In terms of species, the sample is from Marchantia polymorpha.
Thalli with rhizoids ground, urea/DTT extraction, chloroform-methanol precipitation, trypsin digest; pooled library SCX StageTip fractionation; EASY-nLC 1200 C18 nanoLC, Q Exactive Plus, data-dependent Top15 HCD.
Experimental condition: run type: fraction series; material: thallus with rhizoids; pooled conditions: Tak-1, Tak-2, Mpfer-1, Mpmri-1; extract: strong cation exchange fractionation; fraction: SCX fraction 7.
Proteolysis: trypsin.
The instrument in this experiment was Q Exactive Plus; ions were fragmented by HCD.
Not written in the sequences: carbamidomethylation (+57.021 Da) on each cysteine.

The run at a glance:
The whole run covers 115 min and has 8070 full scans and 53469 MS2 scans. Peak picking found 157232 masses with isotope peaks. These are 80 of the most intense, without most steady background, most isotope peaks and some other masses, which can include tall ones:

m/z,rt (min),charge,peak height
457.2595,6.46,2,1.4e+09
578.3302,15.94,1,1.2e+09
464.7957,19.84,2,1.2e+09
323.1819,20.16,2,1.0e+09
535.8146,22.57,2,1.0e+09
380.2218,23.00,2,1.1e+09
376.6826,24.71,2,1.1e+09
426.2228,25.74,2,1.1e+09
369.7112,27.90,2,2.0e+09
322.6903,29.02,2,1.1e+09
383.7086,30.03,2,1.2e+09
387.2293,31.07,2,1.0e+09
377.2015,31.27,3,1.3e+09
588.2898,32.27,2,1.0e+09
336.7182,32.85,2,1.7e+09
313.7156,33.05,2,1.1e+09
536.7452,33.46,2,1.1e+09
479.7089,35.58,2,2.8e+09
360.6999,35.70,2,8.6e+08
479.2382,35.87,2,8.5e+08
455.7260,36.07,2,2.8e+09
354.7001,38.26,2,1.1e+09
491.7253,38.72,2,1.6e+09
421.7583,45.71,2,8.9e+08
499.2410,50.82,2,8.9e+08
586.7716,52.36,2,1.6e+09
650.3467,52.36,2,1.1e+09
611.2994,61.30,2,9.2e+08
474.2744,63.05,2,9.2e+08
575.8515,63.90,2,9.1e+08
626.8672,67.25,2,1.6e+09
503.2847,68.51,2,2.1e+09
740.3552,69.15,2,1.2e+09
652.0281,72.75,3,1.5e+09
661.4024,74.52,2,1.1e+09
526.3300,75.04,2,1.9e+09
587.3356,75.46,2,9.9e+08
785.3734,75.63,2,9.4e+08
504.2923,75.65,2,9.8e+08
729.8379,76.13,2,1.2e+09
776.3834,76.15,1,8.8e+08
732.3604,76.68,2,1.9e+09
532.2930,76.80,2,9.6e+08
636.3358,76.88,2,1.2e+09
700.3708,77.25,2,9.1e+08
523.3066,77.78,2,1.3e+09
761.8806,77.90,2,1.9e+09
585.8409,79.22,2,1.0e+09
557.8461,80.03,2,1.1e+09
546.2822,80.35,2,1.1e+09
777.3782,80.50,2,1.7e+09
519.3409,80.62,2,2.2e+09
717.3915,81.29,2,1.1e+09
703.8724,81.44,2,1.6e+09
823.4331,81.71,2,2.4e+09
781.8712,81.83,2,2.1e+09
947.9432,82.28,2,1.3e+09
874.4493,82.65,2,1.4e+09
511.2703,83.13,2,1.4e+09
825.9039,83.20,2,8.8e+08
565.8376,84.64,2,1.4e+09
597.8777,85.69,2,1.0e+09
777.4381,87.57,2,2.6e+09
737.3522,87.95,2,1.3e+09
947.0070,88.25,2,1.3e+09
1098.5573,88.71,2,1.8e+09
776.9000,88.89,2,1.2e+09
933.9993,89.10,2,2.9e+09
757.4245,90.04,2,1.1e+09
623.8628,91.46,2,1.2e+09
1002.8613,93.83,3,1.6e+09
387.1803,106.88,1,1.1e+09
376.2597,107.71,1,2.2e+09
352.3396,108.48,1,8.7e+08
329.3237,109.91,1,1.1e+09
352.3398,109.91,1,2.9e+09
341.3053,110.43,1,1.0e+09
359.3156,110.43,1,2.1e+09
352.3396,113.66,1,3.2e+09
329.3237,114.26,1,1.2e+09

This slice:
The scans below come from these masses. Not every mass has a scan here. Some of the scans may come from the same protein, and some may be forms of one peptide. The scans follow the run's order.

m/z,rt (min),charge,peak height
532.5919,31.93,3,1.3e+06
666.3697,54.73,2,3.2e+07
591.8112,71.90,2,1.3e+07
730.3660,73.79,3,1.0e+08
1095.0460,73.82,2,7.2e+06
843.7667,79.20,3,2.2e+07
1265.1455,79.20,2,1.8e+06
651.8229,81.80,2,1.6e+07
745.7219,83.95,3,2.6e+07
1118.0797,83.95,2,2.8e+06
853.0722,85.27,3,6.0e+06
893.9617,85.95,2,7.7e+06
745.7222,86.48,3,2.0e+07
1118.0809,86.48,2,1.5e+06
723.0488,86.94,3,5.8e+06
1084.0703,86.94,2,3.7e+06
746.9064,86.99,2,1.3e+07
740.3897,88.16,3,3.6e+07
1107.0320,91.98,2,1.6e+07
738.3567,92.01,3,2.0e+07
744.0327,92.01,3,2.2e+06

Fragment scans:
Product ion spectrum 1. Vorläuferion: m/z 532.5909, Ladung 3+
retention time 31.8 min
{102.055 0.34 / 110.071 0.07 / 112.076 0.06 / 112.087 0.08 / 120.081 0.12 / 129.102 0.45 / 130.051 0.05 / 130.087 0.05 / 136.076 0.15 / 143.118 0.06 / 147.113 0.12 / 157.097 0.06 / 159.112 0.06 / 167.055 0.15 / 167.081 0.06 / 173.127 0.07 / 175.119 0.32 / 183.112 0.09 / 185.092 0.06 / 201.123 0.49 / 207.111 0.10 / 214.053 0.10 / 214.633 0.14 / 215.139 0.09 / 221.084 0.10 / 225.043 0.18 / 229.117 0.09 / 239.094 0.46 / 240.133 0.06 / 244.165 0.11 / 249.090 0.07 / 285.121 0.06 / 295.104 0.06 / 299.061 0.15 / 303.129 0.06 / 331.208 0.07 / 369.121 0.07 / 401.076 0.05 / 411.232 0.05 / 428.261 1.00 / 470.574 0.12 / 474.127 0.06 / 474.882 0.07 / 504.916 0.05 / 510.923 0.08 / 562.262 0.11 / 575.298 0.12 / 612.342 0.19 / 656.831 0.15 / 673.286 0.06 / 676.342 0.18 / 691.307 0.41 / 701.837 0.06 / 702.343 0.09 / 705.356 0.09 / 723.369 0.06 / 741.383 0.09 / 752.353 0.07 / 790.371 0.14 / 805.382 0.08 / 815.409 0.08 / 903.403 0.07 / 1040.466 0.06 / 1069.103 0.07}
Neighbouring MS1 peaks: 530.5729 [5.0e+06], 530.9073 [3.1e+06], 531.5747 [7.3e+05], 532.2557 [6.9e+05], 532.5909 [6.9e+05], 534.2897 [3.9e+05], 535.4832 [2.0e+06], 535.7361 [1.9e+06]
Candidates:
* KSQSMEVETM(ox)PGVR with an M+1 precursor - 99%
Assigned peaks: imm(E) 102.055 | imm(R-NH3) 112.087 | y1 175.119 | b4-H2O++ 207.111 | y4++ 214.633 | internal SQS 303.129 | y3 331.208 | y4-NH3 411.232 | y4 428.261 | parent-CH4SO+++ 510.923 | b5 562.262 | y5 575.298 | y6-CH4SO 612.342 | b6-H2O 673.286 | y6 676.342 | b6 691.307 | y7-CH4SO 741.383 | b7 790.371 | y7 805.382

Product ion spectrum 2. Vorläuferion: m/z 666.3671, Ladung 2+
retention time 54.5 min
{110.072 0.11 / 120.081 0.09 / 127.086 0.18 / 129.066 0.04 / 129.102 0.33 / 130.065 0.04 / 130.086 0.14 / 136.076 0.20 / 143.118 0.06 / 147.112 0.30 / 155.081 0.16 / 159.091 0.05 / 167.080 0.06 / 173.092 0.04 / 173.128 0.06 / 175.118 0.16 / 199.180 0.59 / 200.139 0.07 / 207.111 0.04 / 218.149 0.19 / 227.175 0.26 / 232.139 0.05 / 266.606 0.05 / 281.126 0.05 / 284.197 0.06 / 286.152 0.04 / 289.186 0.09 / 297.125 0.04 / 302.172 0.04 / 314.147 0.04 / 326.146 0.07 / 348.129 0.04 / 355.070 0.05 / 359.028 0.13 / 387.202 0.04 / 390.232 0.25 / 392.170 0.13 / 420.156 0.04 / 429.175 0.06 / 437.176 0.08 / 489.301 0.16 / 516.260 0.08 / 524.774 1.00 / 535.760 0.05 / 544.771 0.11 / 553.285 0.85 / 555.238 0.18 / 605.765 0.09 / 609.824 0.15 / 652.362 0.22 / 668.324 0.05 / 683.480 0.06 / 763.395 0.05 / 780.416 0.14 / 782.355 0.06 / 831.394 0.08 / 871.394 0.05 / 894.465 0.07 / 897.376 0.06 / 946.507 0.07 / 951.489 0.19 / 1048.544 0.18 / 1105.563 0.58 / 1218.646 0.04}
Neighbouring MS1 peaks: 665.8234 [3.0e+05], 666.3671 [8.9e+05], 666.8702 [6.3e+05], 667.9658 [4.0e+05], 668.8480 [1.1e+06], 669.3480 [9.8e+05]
Candidates:
* ILGPGNQYVTAAK - 99%
Assigned peaks: internal GP-CO 127.086 | y1-H2O 129.102 | y1-NH3 130.086 | imm(Y) 136.076 | y1 147.112 | internal GP 155.081 | internal TA 173.092 | a2 199.180 | y2-H2O 200.139 | y2 218.149 | b2 227.175 | b3 284.197 | y3 289.186 | internal GPGN 326.146 | y4 390.232 | y5 489.301 | y10-NH3++ 516.260 | y10++ 524.774 | y11-NH3++ 544.771 | y11++ 553.285 | y12++ 609.824 | y6 652.362 | y7-NH3 763.395 | y7 780.416 | y8 894.465 | y9 951.489 | y10 1048.544 | y11 1105.563 | y12 1218.646

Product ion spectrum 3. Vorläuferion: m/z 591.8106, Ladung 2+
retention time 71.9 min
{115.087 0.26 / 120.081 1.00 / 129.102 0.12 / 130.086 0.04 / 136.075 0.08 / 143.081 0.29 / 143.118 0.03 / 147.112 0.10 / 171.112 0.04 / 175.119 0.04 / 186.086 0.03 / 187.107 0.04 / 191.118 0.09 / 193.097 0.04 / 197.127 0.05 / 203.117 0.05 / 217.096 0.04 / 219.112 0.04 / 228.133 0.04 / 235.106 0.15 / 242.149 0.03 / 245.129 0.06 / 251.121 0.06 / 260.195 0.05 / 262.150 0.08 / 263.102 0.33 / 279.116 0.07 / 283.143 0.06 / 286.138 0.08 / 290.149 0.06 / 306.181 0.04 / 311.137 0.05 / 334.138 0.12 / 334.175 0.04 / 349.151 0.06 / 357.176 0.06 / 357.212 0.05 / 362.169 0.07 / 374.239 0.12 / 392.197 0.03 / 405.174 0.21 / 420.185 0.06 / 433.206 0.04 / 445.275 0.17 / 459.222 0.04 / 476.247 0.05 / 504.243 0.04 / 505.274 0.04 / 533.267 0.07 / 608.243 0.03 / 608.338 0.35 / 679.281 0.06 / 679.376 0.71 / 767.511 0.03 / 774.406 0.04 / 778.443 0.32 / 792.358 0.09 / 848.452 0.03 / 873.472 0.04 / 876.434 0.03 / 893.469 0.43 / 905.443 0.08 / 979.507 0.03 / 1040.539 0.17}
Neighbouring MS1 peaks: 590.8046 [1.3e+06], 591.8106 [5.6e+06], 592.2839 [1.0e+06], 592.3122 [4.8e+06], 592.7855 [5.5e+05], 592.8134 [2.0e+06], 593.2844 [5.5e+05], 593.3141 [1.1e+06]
Candidates:
* AAFDVAYANIK - 99%
Assigned peaks: a2 115.087 | imm(F) 120.081 | y1-H2O 129.102 | y1-NH3 130.086 | imm(Y) 136.075 | b2 143.081 | internal VA-CO 143.118 | y1 147.112 | internal VA 171.112 | internal AN 186.086 | internal AF-CO 191.118 | internal AF 219.112 | internal NI 228.133 | internal AY 235.106 | y2 260.195 | internal FD 263.102 | internal DVA 286.138 | b3 290.149 | internal AFD 334.138 | internal VAY 334.175 | internal YAN 349.151 | y3-NH3 357.212 | internal FDV 362.169 | y3 374.239 | b4 405.174 | internal AYAN 420.185 | internal AFDV 433.206 | y4 445.275 | a5 476.247 | b5 504.243 | y5 608.338 | y6 679.376 | y7 778.443 | y8 893.469 | y9 1040.539
Probably mixed in: FMIIACADSR/2 at m/z 592.28, with y1 175.119 | y2 262.150 | b2 279.116 | b3 392.197 | y5 608.243 | y6 679.281 | y8 905.443

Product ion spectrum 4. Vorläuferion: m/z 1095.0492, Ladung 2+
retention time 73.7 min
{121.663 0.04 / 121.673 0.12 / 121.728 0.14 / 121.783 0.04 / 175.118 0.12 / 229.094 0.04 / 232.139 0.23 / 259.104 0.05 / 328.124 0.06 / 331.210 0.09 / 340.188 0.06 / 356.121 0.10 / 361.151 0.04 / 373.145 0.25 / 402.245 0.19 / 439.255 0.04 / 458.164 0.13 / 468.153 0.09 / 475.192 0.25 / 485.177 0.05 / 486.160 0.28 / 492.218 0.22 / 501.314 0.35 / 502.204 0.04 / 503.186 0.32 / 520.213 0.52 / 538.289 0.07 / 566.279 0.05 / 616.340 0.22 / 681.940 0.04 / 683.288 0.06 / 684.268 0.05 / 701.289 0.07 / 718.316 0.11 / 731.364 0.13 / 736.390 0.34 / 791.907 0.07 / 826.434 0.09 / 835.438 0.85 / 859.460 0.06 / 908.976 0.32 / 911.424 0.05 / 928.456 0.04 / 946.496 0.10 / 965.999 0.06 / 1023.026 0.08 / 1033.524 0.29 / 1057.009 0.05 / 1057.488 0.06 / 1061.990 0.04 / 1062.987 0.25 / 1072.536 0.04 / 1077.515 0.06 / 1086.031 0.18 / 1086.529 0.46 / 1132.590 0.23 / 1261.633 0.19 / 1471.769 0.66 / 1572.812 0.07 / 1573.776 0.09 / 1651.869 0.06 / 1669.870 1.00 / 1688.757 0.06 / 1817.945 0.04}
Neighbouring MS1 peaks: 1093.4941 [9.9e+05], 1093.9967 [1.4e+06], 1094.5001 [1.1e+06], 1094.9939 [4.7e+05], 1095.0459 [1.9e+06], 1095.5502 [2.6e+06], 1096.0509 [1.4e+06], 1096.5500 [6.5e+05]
Candidates:
* SGNNFPTPLEVSSKDDVAVGR - 99%
Assigned peaks: y1 175.118 | internal NN 229.094 | y2 232.139 | b3 259.104 | y3 331.210 | internal PLE 340.188 | b4-NH3 356.121 | b4 373.145 | y4 402.245 | internal PLEV 439.255 | a5 492.218 | y5 501.314 | b5-H2O 502.204 | b5-NH3 503.186 | b5 520.213 | internal PTPLE 538.289 | y6 616.340 | b7-NH3 701.289 | b7 718.316 | y7 731.364 | y14++ 736.390 | y16-H2O++ 826.434 | y16++ 835.438 | y8 859.460 | y17++ 908.976 | b9-NH3 911.424 | b9 928.456 | y9 946.496 | y18++ 965.999 | y19++ 1023.026 | y10 1033.524 | b10 1057.488 | parent-H2O++ 1086.031 | parent-NH3++ 1086.529 | y11 1132.590 | y12 1261.633 | y14 1471.769 | y15 1572.812 | y16-H2O 1651.869 | y16 1669.870 | b16 1688.757

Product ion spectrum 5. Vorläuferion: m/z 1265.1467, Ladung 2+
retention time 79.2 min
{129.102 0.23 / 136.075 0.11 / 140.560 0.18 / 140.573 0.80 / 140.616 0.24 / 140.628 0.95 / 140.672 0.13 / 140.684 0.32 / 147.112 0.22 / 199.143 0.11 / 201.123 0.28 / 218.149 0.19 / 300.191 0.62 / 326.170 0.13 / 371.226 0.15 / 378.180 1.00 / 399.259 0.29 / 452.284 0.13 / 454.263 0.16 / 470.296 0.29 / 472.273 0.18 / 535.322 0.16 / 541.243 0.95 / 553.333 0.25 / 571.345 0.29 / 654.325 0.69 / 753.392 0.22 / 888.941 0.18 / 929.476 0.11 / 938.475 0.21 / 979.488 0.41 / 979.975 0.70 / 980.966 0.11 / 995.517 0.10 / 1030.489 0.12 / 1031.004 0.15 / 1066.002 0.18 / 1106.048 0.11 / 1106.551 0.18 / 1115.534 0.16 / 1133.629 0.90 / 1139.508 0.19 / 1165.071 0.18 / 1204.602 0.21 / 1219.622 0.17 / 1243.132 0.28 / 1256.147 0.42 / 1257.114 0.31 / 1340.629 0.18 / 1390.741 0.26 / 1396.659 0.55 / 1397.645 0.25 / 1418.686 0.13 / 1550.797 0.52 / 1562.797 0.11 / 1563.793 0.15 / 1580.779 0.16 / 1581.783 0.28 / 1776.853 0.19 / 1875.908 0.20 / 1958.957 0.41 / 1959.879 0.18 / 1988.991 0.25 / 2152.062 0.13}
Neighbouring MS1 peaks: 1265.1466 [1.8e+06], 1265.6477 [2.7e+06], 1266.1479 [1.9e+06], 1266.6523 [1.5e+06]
Candidates:
* TVVVATPPRPDGSICPEVLYCAK - 99%
Assigned peaks: y1-H2O 129.102 | imm(Y) 136.075 | y1 147.112 | internal VV 199.143 | b2 201.123 | y2 218.149 | b3 300.191 | internal PEV 326.170 | internal VVAT 371.226 | y3 378.180 | b4 399.259 | b5-H2O 452.284 | b5 470.296 | y4 541.243 | b6-H2O 553.333 | b6 571.345 | y5 654.325 | y6 753.392 | b17++ 888.941 | b18-H2O++ 929.476 | b18++ 938.475 | y8 979.488 | y17++ 979.975 | y18++ 1030.489 | y19++ 1066.002 | y20-H2O++ 1106.551 | y20++ 1115.534 | b11 1133.629 | y9 1139.508 | y21++ 1165.071 | parent-H2O++ 1256.147 | y12 1396.659 | b15 1550.797 | y17 1958.957

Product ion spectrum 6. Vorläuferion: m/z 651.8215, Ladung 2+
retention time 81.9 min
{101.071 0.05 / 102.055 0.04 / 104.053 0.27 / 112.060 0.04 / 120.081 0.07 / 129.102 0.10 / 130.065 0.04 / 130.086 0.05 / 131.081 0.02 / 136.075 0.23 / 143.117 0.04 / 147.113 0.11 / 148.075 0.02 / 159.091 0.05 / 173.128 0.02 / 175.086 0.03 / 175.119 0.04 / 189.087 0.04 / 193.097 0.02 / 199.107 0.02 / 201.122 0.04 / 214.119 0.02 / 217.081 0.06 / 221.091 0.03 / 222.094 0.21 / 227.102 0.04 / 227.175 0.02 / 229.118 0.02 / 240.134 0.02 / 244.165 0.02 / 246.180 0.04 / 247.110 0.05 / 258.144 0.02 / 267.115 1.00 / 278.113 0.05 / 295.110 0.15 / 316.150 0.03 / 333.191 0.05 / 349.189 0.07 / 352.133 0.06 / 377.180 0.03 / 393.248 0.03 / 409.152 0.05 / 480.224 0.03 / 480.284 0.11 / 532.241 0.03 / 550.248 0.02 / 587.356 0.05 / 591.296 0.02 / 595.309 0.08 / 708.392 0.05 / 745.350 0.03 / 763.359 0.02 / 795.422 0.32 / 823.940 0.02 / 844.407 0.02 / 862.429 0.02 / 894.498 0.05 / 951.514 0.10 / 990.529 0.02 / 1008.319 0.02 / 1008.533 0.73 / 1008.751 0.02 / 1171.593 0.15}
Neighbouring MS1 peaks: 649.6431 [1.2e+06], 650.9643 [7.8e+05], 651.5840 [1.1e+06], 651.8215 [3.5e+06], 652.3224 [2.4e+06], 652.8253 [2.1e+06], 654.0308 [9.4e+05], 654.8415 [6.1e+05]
Candidates:
* MYGGVSLDSFVK - 99%
Assigned peaks: imm(M) 104.053 | imm(F) 120.081 | y1-H2O 129.102 | y1-NH3 130.086 | imm(Y) 136.075 | y1 147.113 | internal SL-CO 173.128 | internal YG-CO 193.097 | internal SL 201.122 | internal GGV 214.119 | internal YG 221.091 | internal LD 229.118 | y2 246.180 | a2 267.115 | internal YGG 278.113 | b2 295.110 | internal SLD 316.150 | b3 352.133 | internal YGGV 377.180 | y3 393.248 | b4 409.152 | y4 480.284 | y5 595.309 | y6 708.392 | y7 795.422 | y8 894.498 | y9 951.514 | y10-H2O 990.529 | y10 1008.533 | y11 1171.593

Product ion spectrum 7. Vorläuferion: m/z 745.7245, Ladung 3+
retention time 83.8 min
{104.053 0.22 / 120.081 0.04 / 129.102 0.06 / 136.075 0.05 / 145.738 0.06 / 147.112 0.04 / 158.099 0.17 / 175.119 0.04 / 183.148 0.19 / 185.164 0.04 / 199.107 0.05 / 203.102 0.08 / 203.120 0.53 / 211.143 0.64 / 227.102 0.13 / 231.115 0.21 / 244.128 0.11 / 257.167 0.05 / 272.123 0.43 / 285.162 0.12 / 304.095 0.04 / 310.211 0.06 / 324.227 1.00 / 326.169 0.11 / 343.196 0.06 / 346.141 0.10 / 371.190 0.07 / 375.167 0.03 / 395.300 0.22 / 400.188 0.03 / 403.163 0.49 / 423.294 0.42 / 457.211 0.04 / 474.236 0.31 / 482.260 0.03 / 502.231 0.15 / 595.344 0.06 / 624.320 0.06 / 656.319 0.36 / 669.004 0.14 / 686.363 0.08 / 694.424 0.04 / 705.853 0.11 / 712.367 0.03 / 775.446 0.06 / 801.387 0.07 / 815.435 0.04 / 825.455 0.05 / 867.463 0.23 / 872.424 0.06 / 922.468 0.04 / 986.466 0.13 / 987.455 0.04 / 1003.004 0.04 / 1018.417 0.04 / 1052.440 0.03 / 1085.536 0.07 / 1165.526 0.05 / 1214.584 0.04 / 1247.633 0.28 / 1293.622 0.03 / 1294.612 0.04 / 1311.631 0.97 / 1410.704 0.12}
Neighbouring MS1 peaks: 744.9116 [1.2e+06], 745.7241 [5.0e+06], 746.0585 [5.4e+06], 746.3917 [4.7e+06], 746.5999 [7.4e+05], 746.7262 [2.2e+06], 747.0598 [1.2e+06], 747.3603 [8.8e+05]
Candidates:
* MVDGVPLIVPEVNADAM(ox)AHIK - 99%
Assigned peaks: imm(M) 104.053 | y1-H2O 129.102 | y1 147.112 | internal PL-CO 183.148 | internal PE-CO 199.107 | a2 203.120 | internal PL 211.143 | internal PE 227.102 | b2 231.115 | internal VDG 272.123 | internal VPL 310.211 | internal PLI 324.227 | internal VPE 326.169 | b3 346.141 | internal VDGV 371.190 | a4 375.167 | b4 403.163 | internal VPLI 423.294 | a5 474.236 | b5 502.231 | y12-CH4SO++ 624.320 | y12++ 656.319 | y6 686.363 | y13++ 705.853 | b7 712.367 | y7 801.387 | b8 825.455 | y16++ 867.463 | y8 872.424 | y9-CH4SO 922.468 | y9 986.466 | y10 1085.536 | y11 1214.584 | y12-CH4SO 1247.633 | y12-H2O 1293.622 | y12-NH3 1294.612 | y12 1311.631 | y13 1410.704

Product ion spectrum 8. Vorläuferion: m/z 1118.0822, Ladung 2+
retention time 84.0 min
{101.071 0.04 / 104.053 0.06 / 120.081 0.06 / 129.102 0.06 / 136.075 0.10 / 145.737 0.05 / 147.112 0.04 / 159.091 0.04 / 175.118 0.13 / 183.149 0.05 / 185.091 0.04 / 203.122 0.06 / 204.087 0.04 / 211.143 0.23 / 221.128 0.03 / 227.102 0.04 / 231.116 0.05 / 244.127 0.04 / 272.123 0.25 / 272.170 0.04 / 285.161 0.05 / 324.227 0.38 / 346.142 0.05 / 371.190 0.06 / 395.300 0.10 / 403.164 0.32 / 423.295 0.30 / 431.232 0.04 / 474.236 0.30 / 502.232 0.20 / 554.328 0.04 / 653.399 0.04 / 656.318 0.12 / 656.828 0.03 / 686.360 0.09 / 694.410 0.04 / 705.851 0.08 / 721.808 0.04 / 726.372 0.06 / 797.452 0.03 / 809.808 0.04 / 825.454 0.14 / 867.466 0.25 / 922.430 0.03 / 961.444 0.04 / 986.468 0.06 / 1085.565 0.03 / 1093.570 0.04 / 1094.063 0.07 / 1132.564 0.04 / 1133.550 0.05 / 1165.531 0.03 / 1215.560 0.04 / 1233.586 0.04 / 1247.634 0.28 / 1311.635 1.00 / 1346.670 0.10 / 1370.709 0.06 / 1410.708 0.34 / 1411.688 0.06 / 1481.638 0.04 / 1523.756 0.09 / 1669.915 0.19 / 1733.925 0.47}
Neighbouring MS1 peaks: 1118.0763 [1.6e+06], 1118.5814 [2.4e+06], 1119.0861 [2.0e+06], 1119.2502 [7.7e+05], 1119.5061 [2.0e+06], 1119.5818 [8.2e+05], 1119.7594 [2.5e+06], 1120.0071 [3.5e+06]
Same neutral mass as scan 7, at another charge and at about the same time. The peaks in common include scan 7's y1, y6, y9, y12, y12++, y13, y13++ and y16++.
Candidates:
* MVDGVPLIVPEVNADAM(ox)AHIK - 90%
Assigned peaks: imm(M) 104.053 | y1-H2O 129.102 | y1 147.112 | internal PL-CO 183.149 | a2 203.122 | internal PL 211.143 | internal PE 227.102 | b2 231.116 | internal VDG 272.123 | internal PLI 324.227 | b3 346.142 | internal VDGV 371.190 | b4 403.164 | internal VPLI 423.295 | a5 474.236 | b5 502.232 | y12++ 656.318 | y6 686.360 | y13++ 705.851 | b8 825.454 | y16++ 867.466 | y9 986.468 | y12-CH4SO 1247.634 | y12 1311.635 | y13 1410.708 | y16-CH4SO 1669.915 | y16 1733.925

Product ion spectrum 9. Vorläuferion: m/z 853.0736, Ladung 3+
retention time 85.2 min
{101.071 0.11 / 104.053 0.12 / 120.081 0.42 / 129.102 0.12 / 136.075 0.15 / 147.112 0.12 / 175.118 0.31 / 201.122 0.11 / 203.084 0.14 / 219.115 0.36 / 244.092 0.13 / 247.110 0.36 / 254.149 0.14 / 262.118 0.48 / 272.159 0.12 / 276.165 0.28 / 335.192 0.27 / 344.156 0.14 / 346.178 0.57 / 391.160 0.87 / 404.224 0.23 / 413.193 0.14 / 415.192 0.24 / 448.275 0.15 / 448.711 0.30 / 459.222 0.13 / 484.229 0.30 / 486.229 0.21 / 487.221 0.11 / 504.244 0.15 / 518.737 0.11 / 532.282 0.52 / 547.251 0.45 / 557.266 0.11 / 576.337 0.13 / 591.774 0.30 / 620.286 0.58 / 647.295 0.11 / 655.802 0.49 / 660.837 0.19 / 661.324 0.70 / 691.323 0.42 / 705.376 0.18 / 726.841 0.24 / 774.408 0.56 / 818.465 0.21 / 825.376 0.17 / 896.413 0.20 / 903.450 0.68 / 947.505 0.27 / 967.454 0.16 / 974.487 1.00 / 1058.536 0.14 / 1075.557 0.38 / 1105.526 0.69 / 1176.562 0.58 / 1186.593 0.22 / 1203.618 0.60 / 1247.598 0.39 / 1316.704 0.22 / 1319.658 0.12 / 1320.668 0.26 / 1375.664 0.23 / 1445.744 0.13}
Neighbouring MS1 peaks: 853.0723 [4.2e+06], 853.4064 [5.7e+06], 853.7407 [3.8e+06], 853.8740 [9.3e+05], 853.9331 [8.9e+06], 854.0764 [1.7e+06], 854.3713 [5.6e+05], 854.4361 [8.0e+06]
Candidates:
* M(ox)VVSTYQAASGAGAAAMAELEQQTR - 99%
Assigned peaks: imm(Q) 101.071 | imm(M) 104.053 | imm(Y) 136.075 | y1 175.118 | internal AM 203.084 | a2 219.115 | b2 247.110 | y2 276.165 | b3 346.178 | y3 404.224 | y4 532.282 | y5 661.324 | y6 774.408 | b7 825.376 | b8 896.413 | y7 903.450 | b9 967.454 | y8 974.487 | y9 1105.526 | y10 1176.562 | y11 1247.598 | y13 1375.664

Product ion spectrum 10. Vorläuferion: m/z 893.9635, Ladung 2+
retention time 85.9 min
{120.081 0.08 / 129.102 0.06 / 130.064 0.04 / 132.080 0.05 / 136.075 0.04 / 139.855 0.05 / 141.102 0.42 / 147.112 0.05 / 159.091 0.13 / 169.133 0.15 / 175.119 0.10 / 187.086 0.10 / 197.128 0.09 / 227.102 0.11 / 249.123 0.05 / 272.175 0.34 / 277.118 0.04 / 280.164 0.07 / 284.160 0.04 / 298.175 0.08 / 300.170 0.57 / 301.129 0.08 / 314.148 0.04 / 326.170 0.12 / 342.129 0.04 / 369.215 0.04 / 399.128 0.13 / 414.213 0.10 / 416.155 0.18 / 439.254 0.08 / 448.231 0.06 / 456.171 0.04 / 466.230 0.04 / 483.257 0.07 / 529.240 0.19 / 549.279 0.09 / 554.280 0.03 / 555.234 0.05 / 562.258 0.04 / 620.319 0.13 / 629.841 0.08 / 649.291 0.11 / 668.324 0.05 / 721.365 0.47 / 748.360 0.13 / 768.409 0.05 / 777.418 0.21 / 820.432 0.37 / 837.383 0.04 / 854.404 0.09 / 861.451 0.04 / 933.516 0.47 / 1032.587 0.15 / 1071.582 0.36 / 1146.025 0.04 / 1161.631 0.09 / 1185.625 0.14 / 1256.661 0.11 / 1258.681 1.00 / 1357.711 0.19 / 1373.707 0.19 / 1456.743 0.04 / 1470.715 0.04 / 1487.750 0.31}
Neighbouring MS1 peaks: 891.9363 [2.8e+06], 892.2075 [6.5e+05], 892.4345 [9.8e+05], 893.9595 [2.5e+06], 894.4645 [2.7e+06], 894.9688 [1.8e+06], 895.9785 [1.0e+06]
Candidates:
* IWNDPEVLVTATCIR - 99%
Assigned peaks: imm(W) 159.091 | y1 175.119 | internal PE 227.102 | a2 272.175 | b2 300.170 | internal WN 301.129 | internal PEV 326.170 | internal DPE 342.129 | b3 414.213 | internal WND 416.155 | internal PEVL 439.254 | y3 448.231 | internal NDPE 456.171 | b4 529.240 | y4 549.279 | y5 620.319 | y11++ 629.841 | y6 721.365 | y7 820.432 | b7-NH3 837.383 | b7 854.404 | y8 933.516 | y9 1032.587 | y10 1161.631 | y11 1258.681 | y12 1373.707 | y13-NH3 1470.715 | y13 1487.750

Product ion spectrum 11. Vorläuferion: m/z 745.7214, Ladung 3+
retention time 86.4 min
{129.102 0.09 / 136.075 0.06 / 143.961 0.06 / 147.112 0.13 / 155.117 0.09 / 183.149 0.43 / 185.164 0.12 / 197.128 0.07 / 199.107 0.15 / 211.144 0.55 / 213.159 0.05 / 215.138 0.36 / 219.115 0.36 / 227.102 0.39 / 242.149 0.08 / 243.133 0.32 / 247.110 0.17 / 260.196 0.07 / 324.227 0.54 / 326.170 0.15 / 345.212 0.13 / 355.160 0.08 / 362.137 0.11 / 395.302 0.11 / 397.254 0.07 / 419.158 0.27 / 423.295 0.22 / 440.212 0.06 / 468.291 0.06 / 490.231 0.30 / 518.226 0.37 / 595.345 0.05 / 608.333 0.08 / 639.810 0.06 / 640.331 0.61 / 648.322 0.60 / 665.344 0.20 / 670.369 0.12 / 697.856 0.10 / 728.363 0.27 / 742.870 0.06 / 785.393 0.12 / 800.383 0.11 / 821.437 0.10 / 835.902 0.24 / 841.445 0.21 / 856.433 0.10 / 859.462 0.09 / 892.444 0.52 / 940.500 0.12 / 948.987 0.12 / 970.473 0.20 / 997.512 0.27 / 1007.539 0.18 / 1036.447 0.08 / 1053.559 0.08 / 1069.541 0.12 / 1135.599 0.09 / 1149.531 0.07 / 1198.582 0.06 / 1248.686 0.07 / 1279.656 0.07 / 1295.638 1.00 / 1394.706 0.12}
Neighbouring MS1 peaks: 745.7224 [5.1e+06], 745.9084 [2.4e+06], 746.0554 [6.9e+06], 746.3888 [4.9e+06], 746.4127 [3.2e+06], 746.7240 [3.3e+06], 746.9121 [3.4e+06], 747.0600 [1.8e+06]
Candidates:
* M(ox)VDGVPLIVPEVNADAMAHIK - 99%
Assigned peaks: y1-H2O 129.102 | y1 147.112 | a2 219.115 | b2 247.110 | y2 260.196 | internal PLI 324.227 | internal VPE 326.170 | b4-CH4SO 355.160 | b3 362.137 | y3 397.254 | b4 419.158 | internal VPLI 423.295 | internal PEVN 440.212 | y4 468.291 | a5 490.231 | b5 518.226 | y12-NH3++ 639.810 | y12++ 648.322 | y6 670.369 | y13++ 697.856 | b7 728.363 | y7 785.393 | b8 841.445 | y8 856.433 | y16++ 859.462 | y9 970.473 | y10 1069.541 | y11 1198.582 | y12 1295.638 | y13 1394.706

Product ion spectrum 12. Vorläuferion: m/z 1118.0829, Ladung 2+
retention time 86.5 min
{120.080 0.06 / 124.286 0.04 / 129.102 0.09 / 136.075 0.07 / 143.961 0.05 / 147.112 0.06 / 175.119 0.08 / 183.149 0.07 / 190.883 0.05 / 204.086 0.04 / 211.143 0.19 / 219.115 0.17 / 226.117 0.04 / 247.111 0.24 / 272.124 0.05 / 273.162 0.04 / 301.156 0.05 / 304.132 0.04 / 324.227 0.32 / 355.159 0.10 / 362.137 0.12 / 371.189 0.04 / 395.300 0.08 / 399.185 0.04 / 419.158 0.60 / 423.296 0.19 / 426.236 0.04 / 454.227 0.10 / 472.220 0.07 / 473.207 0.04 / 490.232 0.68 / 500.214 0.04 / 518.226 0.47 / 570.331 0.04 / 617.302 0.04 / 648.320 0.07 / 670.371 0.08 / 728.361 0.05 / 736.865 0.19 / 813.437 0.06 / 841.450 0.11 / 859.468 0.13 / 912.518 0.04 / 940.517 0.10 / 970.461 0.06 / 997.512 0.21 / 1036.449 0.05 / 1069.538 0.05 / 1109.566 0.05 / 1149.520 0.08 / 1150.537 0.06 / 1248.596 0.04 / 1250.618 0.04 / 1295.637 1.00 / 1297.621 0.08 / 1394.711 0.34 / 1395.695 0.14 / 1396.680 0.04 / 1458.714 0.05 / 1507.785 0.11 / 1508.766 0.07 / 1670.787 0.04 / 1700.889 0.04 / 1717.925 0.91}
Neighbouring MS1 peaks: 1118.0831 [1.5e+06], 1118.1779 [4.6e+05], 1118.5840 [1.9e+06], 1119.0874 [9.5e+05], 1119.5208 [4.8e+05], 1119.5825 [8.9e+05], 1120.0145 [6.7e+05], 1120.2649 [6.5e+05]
The same neutral mass as scan 11, at another charge and at about the same time. Recurring here: that scan's y1, y6, y9, y10, y12, y12++, y13 and y16++.
Candidates:
* M(ox)VDGVPLIVPEVNADAMAHIK - 99%
Assigned peaks: y1-H2O 129.102 | y1 147.112 | internal PL-CO 183.149 | internal PL 211.143 | a2 219.115 | b2 247.111 | internal VDG 272.124 | internal PLI 324.227 | b4-CH4SO 355.159 | b3 362.137 | internal VDGV 371.189 | b4 419.158 | internal VPLI 423.296 | b5-CH4SO 454.227 | a5 490.232 | b5-H2O 500.214 | b5 518.226 | y12++ 648.320 | y6 670.371 | b7 728.361 | b8 841.450 | y16++ 859.468 | a9 912.518 | b9 940.517 | y9 970.461 | y10 1069.538 | parent-NH3++ 1109.566 | y12 1295.637 | y13 1394.711 | y14 1507.785 | y16-NH3 1700.889 | y16 1717.925

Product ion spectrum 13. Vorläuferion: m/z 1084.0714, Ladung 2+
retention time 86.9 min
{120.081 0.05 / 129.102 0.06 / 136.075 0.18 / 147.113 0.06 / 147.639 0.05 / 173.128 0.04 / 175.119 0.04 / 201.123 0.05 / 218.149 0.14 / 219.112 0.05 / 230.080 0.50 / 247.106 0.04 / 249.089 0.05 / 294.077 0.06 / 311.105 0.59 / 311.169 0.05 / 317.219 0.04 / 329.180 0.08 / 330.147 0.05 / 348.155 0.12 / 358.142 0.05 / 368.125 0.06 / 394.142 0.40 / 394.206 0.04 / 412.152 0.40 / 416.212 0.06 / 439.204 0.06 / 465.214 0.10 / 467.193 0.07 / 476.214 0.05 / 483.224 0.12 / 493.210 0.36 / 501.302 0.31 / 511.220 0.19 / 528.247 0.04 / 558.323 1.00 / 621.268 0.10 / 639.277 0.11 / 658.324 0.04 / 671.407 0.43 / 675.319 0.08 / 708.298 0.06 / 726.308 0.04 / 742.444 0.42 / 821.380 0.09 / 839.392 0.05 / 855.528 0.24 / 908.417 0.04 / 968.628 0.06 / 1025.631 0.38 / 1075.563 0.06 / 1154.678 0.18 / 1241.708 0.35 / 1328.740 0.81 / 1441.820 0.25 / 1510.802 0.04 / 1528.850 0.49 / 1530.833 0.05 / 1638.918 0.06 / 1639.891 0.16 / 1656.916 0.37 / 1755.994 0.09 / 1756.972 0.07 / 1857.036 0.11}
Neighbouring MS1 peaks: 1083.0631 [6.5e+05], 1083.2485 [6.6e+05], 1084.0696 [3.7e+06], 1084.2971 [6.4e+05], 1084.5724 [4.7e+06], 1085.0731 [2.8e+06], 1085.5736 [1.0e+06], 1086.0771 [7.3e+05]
Candidates:
* YM(ox)TVQSLSSEGLLALGPSVAK - 99%
Assigned peaks: y1-H2O 129.102 | imm(Y) 136.075 | y1 147.113 | y2-NH3 201.123 | y2 218.149 | b2-CH4SO 247.106 | internal M(ox)T 249.089 | b2 311.105 | internal TVQ-H2O 311.169 | y3 317.219 | internal TVQ 329.180 | b3-CH4SO 348.155 | b3-H2O 394.142 | b3 412.152 | internal TVQS 416.212 | internal M(ox)TVQ 476.214 | a4 483.224 | b4-H2O 493.210 | y5 501.302 | b4 511.220 | y6 558.323 | b5-H2O 621.268 | b5 639.277 | y7 671.407 | b6-H2O 708.298 | b6 726.308 | y8 742.444 | b7-H2O 821.380 | b7 839.392 | y9 855.528 | b8-H2O 908.417 | y11 1025.631 | parent-NH3++ 1075.563 | y12 1154.678 | y13 1241.708 | y14 1328.740 | y15 1441.820 | y16 1528.850 | y17-H2O 1638.918 | y17-NH3 1639.891 | y17 1656.916 | y18 1755.994 | y19 1857.036

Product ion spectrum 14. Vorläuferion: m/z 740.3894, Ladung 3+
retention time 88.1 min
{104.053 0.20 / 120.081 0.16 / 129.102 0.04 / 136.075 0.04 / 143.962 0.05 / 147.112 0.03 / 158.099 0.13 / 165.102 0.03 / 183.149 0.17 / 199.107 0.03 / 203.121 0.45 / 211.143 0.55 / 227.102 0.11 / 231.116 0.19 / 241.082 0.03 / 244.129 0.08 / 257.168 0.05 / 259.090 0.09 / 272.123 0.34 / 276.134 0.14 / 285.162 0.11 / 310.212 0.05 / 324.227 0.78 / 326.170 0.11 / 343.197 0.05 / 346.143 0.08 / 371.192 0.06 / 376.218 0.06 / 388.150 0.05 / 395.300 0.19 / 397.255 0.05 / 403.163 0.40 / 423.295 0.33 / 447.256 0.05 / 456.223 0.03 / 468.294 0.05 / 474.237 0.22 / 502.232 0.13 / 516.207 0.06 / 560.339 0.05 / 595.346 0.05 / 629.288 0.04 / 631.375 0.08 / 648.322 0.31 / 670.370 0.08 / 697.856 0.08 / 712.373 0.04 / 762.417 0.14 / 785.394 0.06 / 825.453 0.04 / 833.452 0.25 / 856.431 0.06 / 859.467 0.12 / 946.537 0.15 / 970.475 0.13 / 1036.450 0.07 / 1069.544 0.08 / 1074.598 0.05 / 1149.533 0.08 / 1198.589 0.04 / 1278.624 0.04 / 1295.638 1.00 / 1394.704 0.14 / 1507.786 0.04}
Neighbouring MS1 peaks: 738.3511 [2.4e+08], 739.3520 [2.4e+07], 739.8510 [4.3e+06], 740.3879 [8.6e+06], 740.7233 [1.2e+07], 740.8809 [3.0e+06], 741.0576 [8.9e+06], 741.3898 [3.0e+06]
Compared with scan 11, this peptide measures about 16.00 Da lighter. The peaks in common include that scan's y9, y10, y11, y12, y12++, y13, y13++ and y16++. Shifted by that mass: scan 11's b2 to 231.116, b3 to 346.143, b4 to 403.163, b5 to 502.232, b7 to 712.373.
Candidates:
* MVDGVPLIVPEVNADAMAHIK - 99%
Assigned peaks: imm(M) 104.053 | y1-H2O 129.102 | y1 147.112 | internal PL-CO 183.149 | internal PE-CO 199.107 | a2 203.121 | internal PL 211.143 | internal PE 227.102 | b2 231.116 | internal VDG 272.123 | internal VPL 310.212 | internal PLI 324.227 | internal VPE 326.170 | b3 346.143 | internal VDGV 371.192 | y3 397.255 | b4 403.163 | internal VPLI 423.295 | y4 468.294 | a5 474.237 | b5 502.232 | y12++ 648.322 | y6 670.370 | y13++ 697.856 | b7 712.373 | y7 785.394 | b8 825.453 | y8 856.431 | y16++ 859.467 | y9 970.475 | y10 1069.544 | y11 1198.589 | y12 1295.638 | y13 1394.704 | y14 1507.786
Probably mixed in: EEFQLAMALAGATK/2 at m/z 740.38, with b2 259.090 | y4 376.218 | y5 447.256 | y6 560.339 | y7 631.375 | y8 762.417 | y9 833.452 | y10 946.537 | y11 1074.598

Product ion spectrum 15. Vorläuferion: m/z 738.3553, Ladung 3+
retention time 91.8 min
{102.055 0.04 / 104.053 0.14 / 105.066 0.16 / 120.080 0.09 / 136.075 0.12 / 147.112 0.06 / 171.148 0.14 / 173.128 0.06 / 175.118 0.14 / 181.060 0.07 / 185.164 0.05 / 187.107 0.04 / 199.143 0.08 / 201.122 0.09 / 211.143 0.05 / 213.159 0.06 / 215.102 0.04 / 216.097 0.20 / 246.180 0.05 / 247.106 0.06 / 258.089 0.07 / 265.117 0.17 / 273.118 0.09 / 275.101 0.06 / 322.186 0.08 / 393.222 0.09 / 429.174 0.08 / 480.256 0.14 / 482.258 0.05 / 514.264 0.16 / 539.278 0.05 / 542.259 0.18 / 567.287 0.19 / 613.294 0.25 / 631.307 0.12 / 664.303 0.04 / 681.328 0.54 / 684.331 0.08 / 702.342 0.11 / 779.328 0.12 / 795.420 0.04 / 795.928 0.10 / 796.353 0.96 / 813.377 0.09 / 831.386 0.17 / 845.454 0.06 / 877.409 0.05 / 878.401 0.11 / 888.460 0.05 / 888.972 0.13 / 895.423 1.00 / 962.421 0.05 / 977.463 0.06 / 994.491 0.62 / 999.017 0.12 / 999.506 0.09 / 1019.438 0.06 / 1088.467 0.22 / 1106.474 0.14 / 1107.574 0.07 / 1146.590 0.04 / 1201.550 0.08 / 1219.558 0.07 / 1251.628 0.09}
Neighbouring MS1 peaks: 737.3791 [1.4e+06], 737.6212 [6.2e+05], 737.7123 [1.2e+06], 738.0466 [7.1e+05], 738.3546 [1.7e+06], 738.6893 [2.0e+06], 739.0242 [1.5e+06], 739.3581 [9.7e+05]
Candidates:
* EYGPLAAEMGSIVVDNSSAFR - 99%
Assigned peaks: a1 102.055 | imm(M) 104.053 | imm(F) 120.080 | imm(Y) 136.075 | internal VV-CO 171.148 | internal SI-CO 173.128 | y1 175.118 | internal IV-CO 185.164 | internal VD-CO 187.107 | internal VV 199.143 | internal SI 201.122 | internal PL 211.143 | internal IV 213.159 | internal VD 215.102 | a2 265.117 | b2-H2O 275.101 | y2 322.186 | y3 393.222 | b4-H2O 429.174 | y4 480.256 | internal PLAAE 482.258 | b5-H2O 542.259 | y5 567.287 | b6-H2O 613.294 | b6 631.307 | y6-NH3 664.303 | y6 681.328 | b7-H2O 684.331 | b7 702.342 | y7-NH3 779.328 | y7 796.353 | b8-H2O 813.377 | b8 831.386 | y8-H2O 877.409 | y8-NH3 878.401 | y8 895.423 | b9 962.421 | y9-NH3 977.463 | y9 994.491 | b10 1019.438 | b11-H2O 1088.467 | b11 1106.474 | y10 1107.574 | b12-H2O 1201.550 | b12 1219.558 | y12 1251.628

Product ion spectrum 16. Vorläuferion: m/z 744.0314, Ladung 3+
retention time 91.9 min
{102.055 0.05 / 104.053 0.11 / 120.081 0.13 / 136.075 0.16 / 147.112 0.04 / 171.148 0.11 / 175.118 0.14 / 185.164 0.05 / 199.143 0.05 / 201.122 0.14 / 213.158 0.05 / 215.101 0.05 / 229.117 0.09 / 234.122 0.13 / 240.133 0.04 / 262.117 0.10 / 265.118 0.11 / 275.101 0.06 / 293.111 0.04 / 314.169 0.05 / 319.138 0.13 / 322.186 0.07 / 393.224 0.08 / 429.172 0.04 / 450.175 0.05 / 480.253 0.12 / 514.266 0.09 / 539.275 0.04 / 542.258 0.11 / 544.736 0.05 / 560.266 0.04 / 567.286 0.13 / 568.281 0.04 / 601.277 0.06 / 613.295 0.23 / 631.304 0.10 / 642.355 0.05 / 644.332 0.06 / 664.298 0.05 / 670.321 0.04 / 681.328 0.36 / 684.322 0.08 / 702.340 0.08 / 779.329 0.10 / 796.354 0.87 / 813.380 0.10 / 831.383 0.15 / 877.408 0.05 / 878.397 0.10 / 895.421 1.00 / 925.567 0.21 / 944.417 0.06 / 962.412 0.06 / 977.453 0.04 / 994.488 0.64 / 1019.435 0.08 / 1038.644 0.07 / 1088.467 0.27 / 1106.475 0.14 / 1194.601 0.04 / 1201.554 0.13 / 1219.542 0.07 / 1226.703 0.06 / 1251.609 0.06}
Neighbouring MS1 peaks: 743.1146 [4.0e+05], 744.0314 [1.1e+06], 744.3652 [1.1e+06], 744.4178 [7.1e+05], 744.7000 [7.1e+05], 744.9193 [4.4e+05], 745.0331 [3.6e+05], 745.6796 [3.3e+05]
Candidates:
* EYGPLAAEM(ox)GSIVVDNSSAFR with an M+1 precursor - 90%
Assigned peaks: a1 102.055 | imm(M) 104.053 | imm(F) 120.081 | imm(Y) 136.075 | internal VV-CO 171.148 | y1 175.118 | internal IV-CO 185.164 | internal VV 199.143 | internal SI 201.122 | internal IV 213.158 | internal VD 215.101 | a2 265.118 | b2-H2O 275.101 | b2 293.111 | internal VVD 314.169 | y2 322.186 | y3 393.224 | b4-H2O 429.172 | y4 480.253 | b5-H2O 542.258 | b5 560.266 | y5 567.286 | b6-H2O 613.295 | b6 631.304 | y6-NH3 664.298 | y6 681.328 | b7-H2O 684.322 | b7 702.340 | y7-NH3 779.329 | y7 796.354 | b8-H2O 813.380 | b8 831.383 | y8-H2O 877.408 | y8-NH3 878.397 | y8 895.421 | y9-NH3 977.453 | y9 994.488 | y11 1194.601

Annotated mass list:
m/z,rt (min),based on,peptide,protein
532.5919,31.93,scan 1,KSQSMEVETM(ox)PGVR with an M+1 precursor,histidinol dehydrogenase (A0AAF6BPU0)
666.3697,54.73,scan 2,ILGPGNQYVTAAK,histidinol dehydrogenase (A0AAF6BPU0)
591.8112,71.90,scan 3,AAFDVAYANIK,histidinol dehydrogenase (A0AAF6BPU0)
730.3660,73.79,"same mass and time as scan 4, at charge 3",SGNNFPTPLEVSSKDDVAVGR,aspartate-semialdehyde dehydrogenase (A0A176VTS1)
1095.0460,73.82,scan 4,SGNNFPTPLEVSSKDDVAVGR,aspartate-semialdehyde dehydrogenase (A0A176VTS1)
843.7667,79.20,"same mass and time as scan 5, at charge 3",TVVVATPPRPDGSICPEVLYCAK,histidinol dehydrogenase (A0AAF6BPU0)
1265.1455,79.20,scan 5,TVVVATPPRPDGSICPEVLYCAK,histidinol dehydrogenase (A0AAF6BPU0)
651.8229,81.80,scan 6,MYGGVSLDSFVK,histidinol dehydrogenase (A0AAF6BPU0)
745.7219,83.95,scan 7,MVDGVPLIVPEVNADAM(ox)AHIK,aspartate-semialdehyde dehydrogenase (A0A176VTS1)
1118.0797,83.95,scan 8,MVDGVPLIVPEVNADAM(ox)AHIK,aspartate-semialdehyde dehydrogenase (A0A176VTS1)
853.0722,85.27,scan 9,M(ox)VVSTYQAASGAGAAAMAELEQQTR,aspartate-semialdehyde dehydrogenase (A0A176VTS1)
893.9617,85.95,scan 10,IWNDPEVLVTATCIR,aspartate-semialdehyde dehydrogenase (A0A176VTS1)
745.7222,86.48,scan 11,M(ox)VDGVPLIVPEVNADAMAHIK,aspartate-semialdehyde dehydrogenase (A0A176VTS1)
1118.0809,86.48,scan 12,M(ox)VDGVPLIVPEVNADAMAHIK,aspartate-semialdehyde dehydrogenase (A0A176VTS1)
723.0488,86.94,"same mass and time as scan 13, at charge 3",YM(ox)TVQSLSSEGLLALGPSVAK,histidinol dehydrogenase (A0AAF6BPU0)
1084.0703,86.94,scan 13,YM(ox)TVQSLSSEGLLALGPSVAK,histidinol dehydrogenase (A0AAF6BPU0)
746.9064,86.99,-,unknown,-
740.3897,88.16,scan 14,MVDGVPLIVPEVNADAMAHIK,aspartate-semialdehyde dehydrogenase (A0A176VTS1)
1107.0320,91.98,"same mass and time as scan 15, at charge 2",EYGPLAAEMGSIVVDNSSAFR,aspartate-semialdehyde dehydrogenase (A0A176VTS1)
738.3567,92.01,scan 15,EYGPLAAEMGSIVVDNSSAFR,aspartate-semialdehyde dehydrogenase (A0A176VTS1)
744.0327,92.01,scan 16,EYGPLAAEM(ox)GSIVVDNSSAFR with an M+1 precursor,aspartate-semialdehyde dehydrogenase (A0A176VTS1)

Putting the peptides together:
- Scans 1, 2, 3, 5, 6 and 13: 6 peptides of histidinol dehydrogenase (Mp_6g08280, A0AAF6BPU0). These scans cover residues 182-192, 200-213, 253-275, 307-319 and 479-511 of its 536 residues.
- Scans 4, 7, 8, 9, 10, 11, 12, 14, 15 and 16: 5 peptides of aspartate-semialdehyde dehydrogenase (AXG93_369s1070, A0A176VTS1). These scans cover residues 237-278, 313-337, 384-398 and 439-459 of its 497 residues.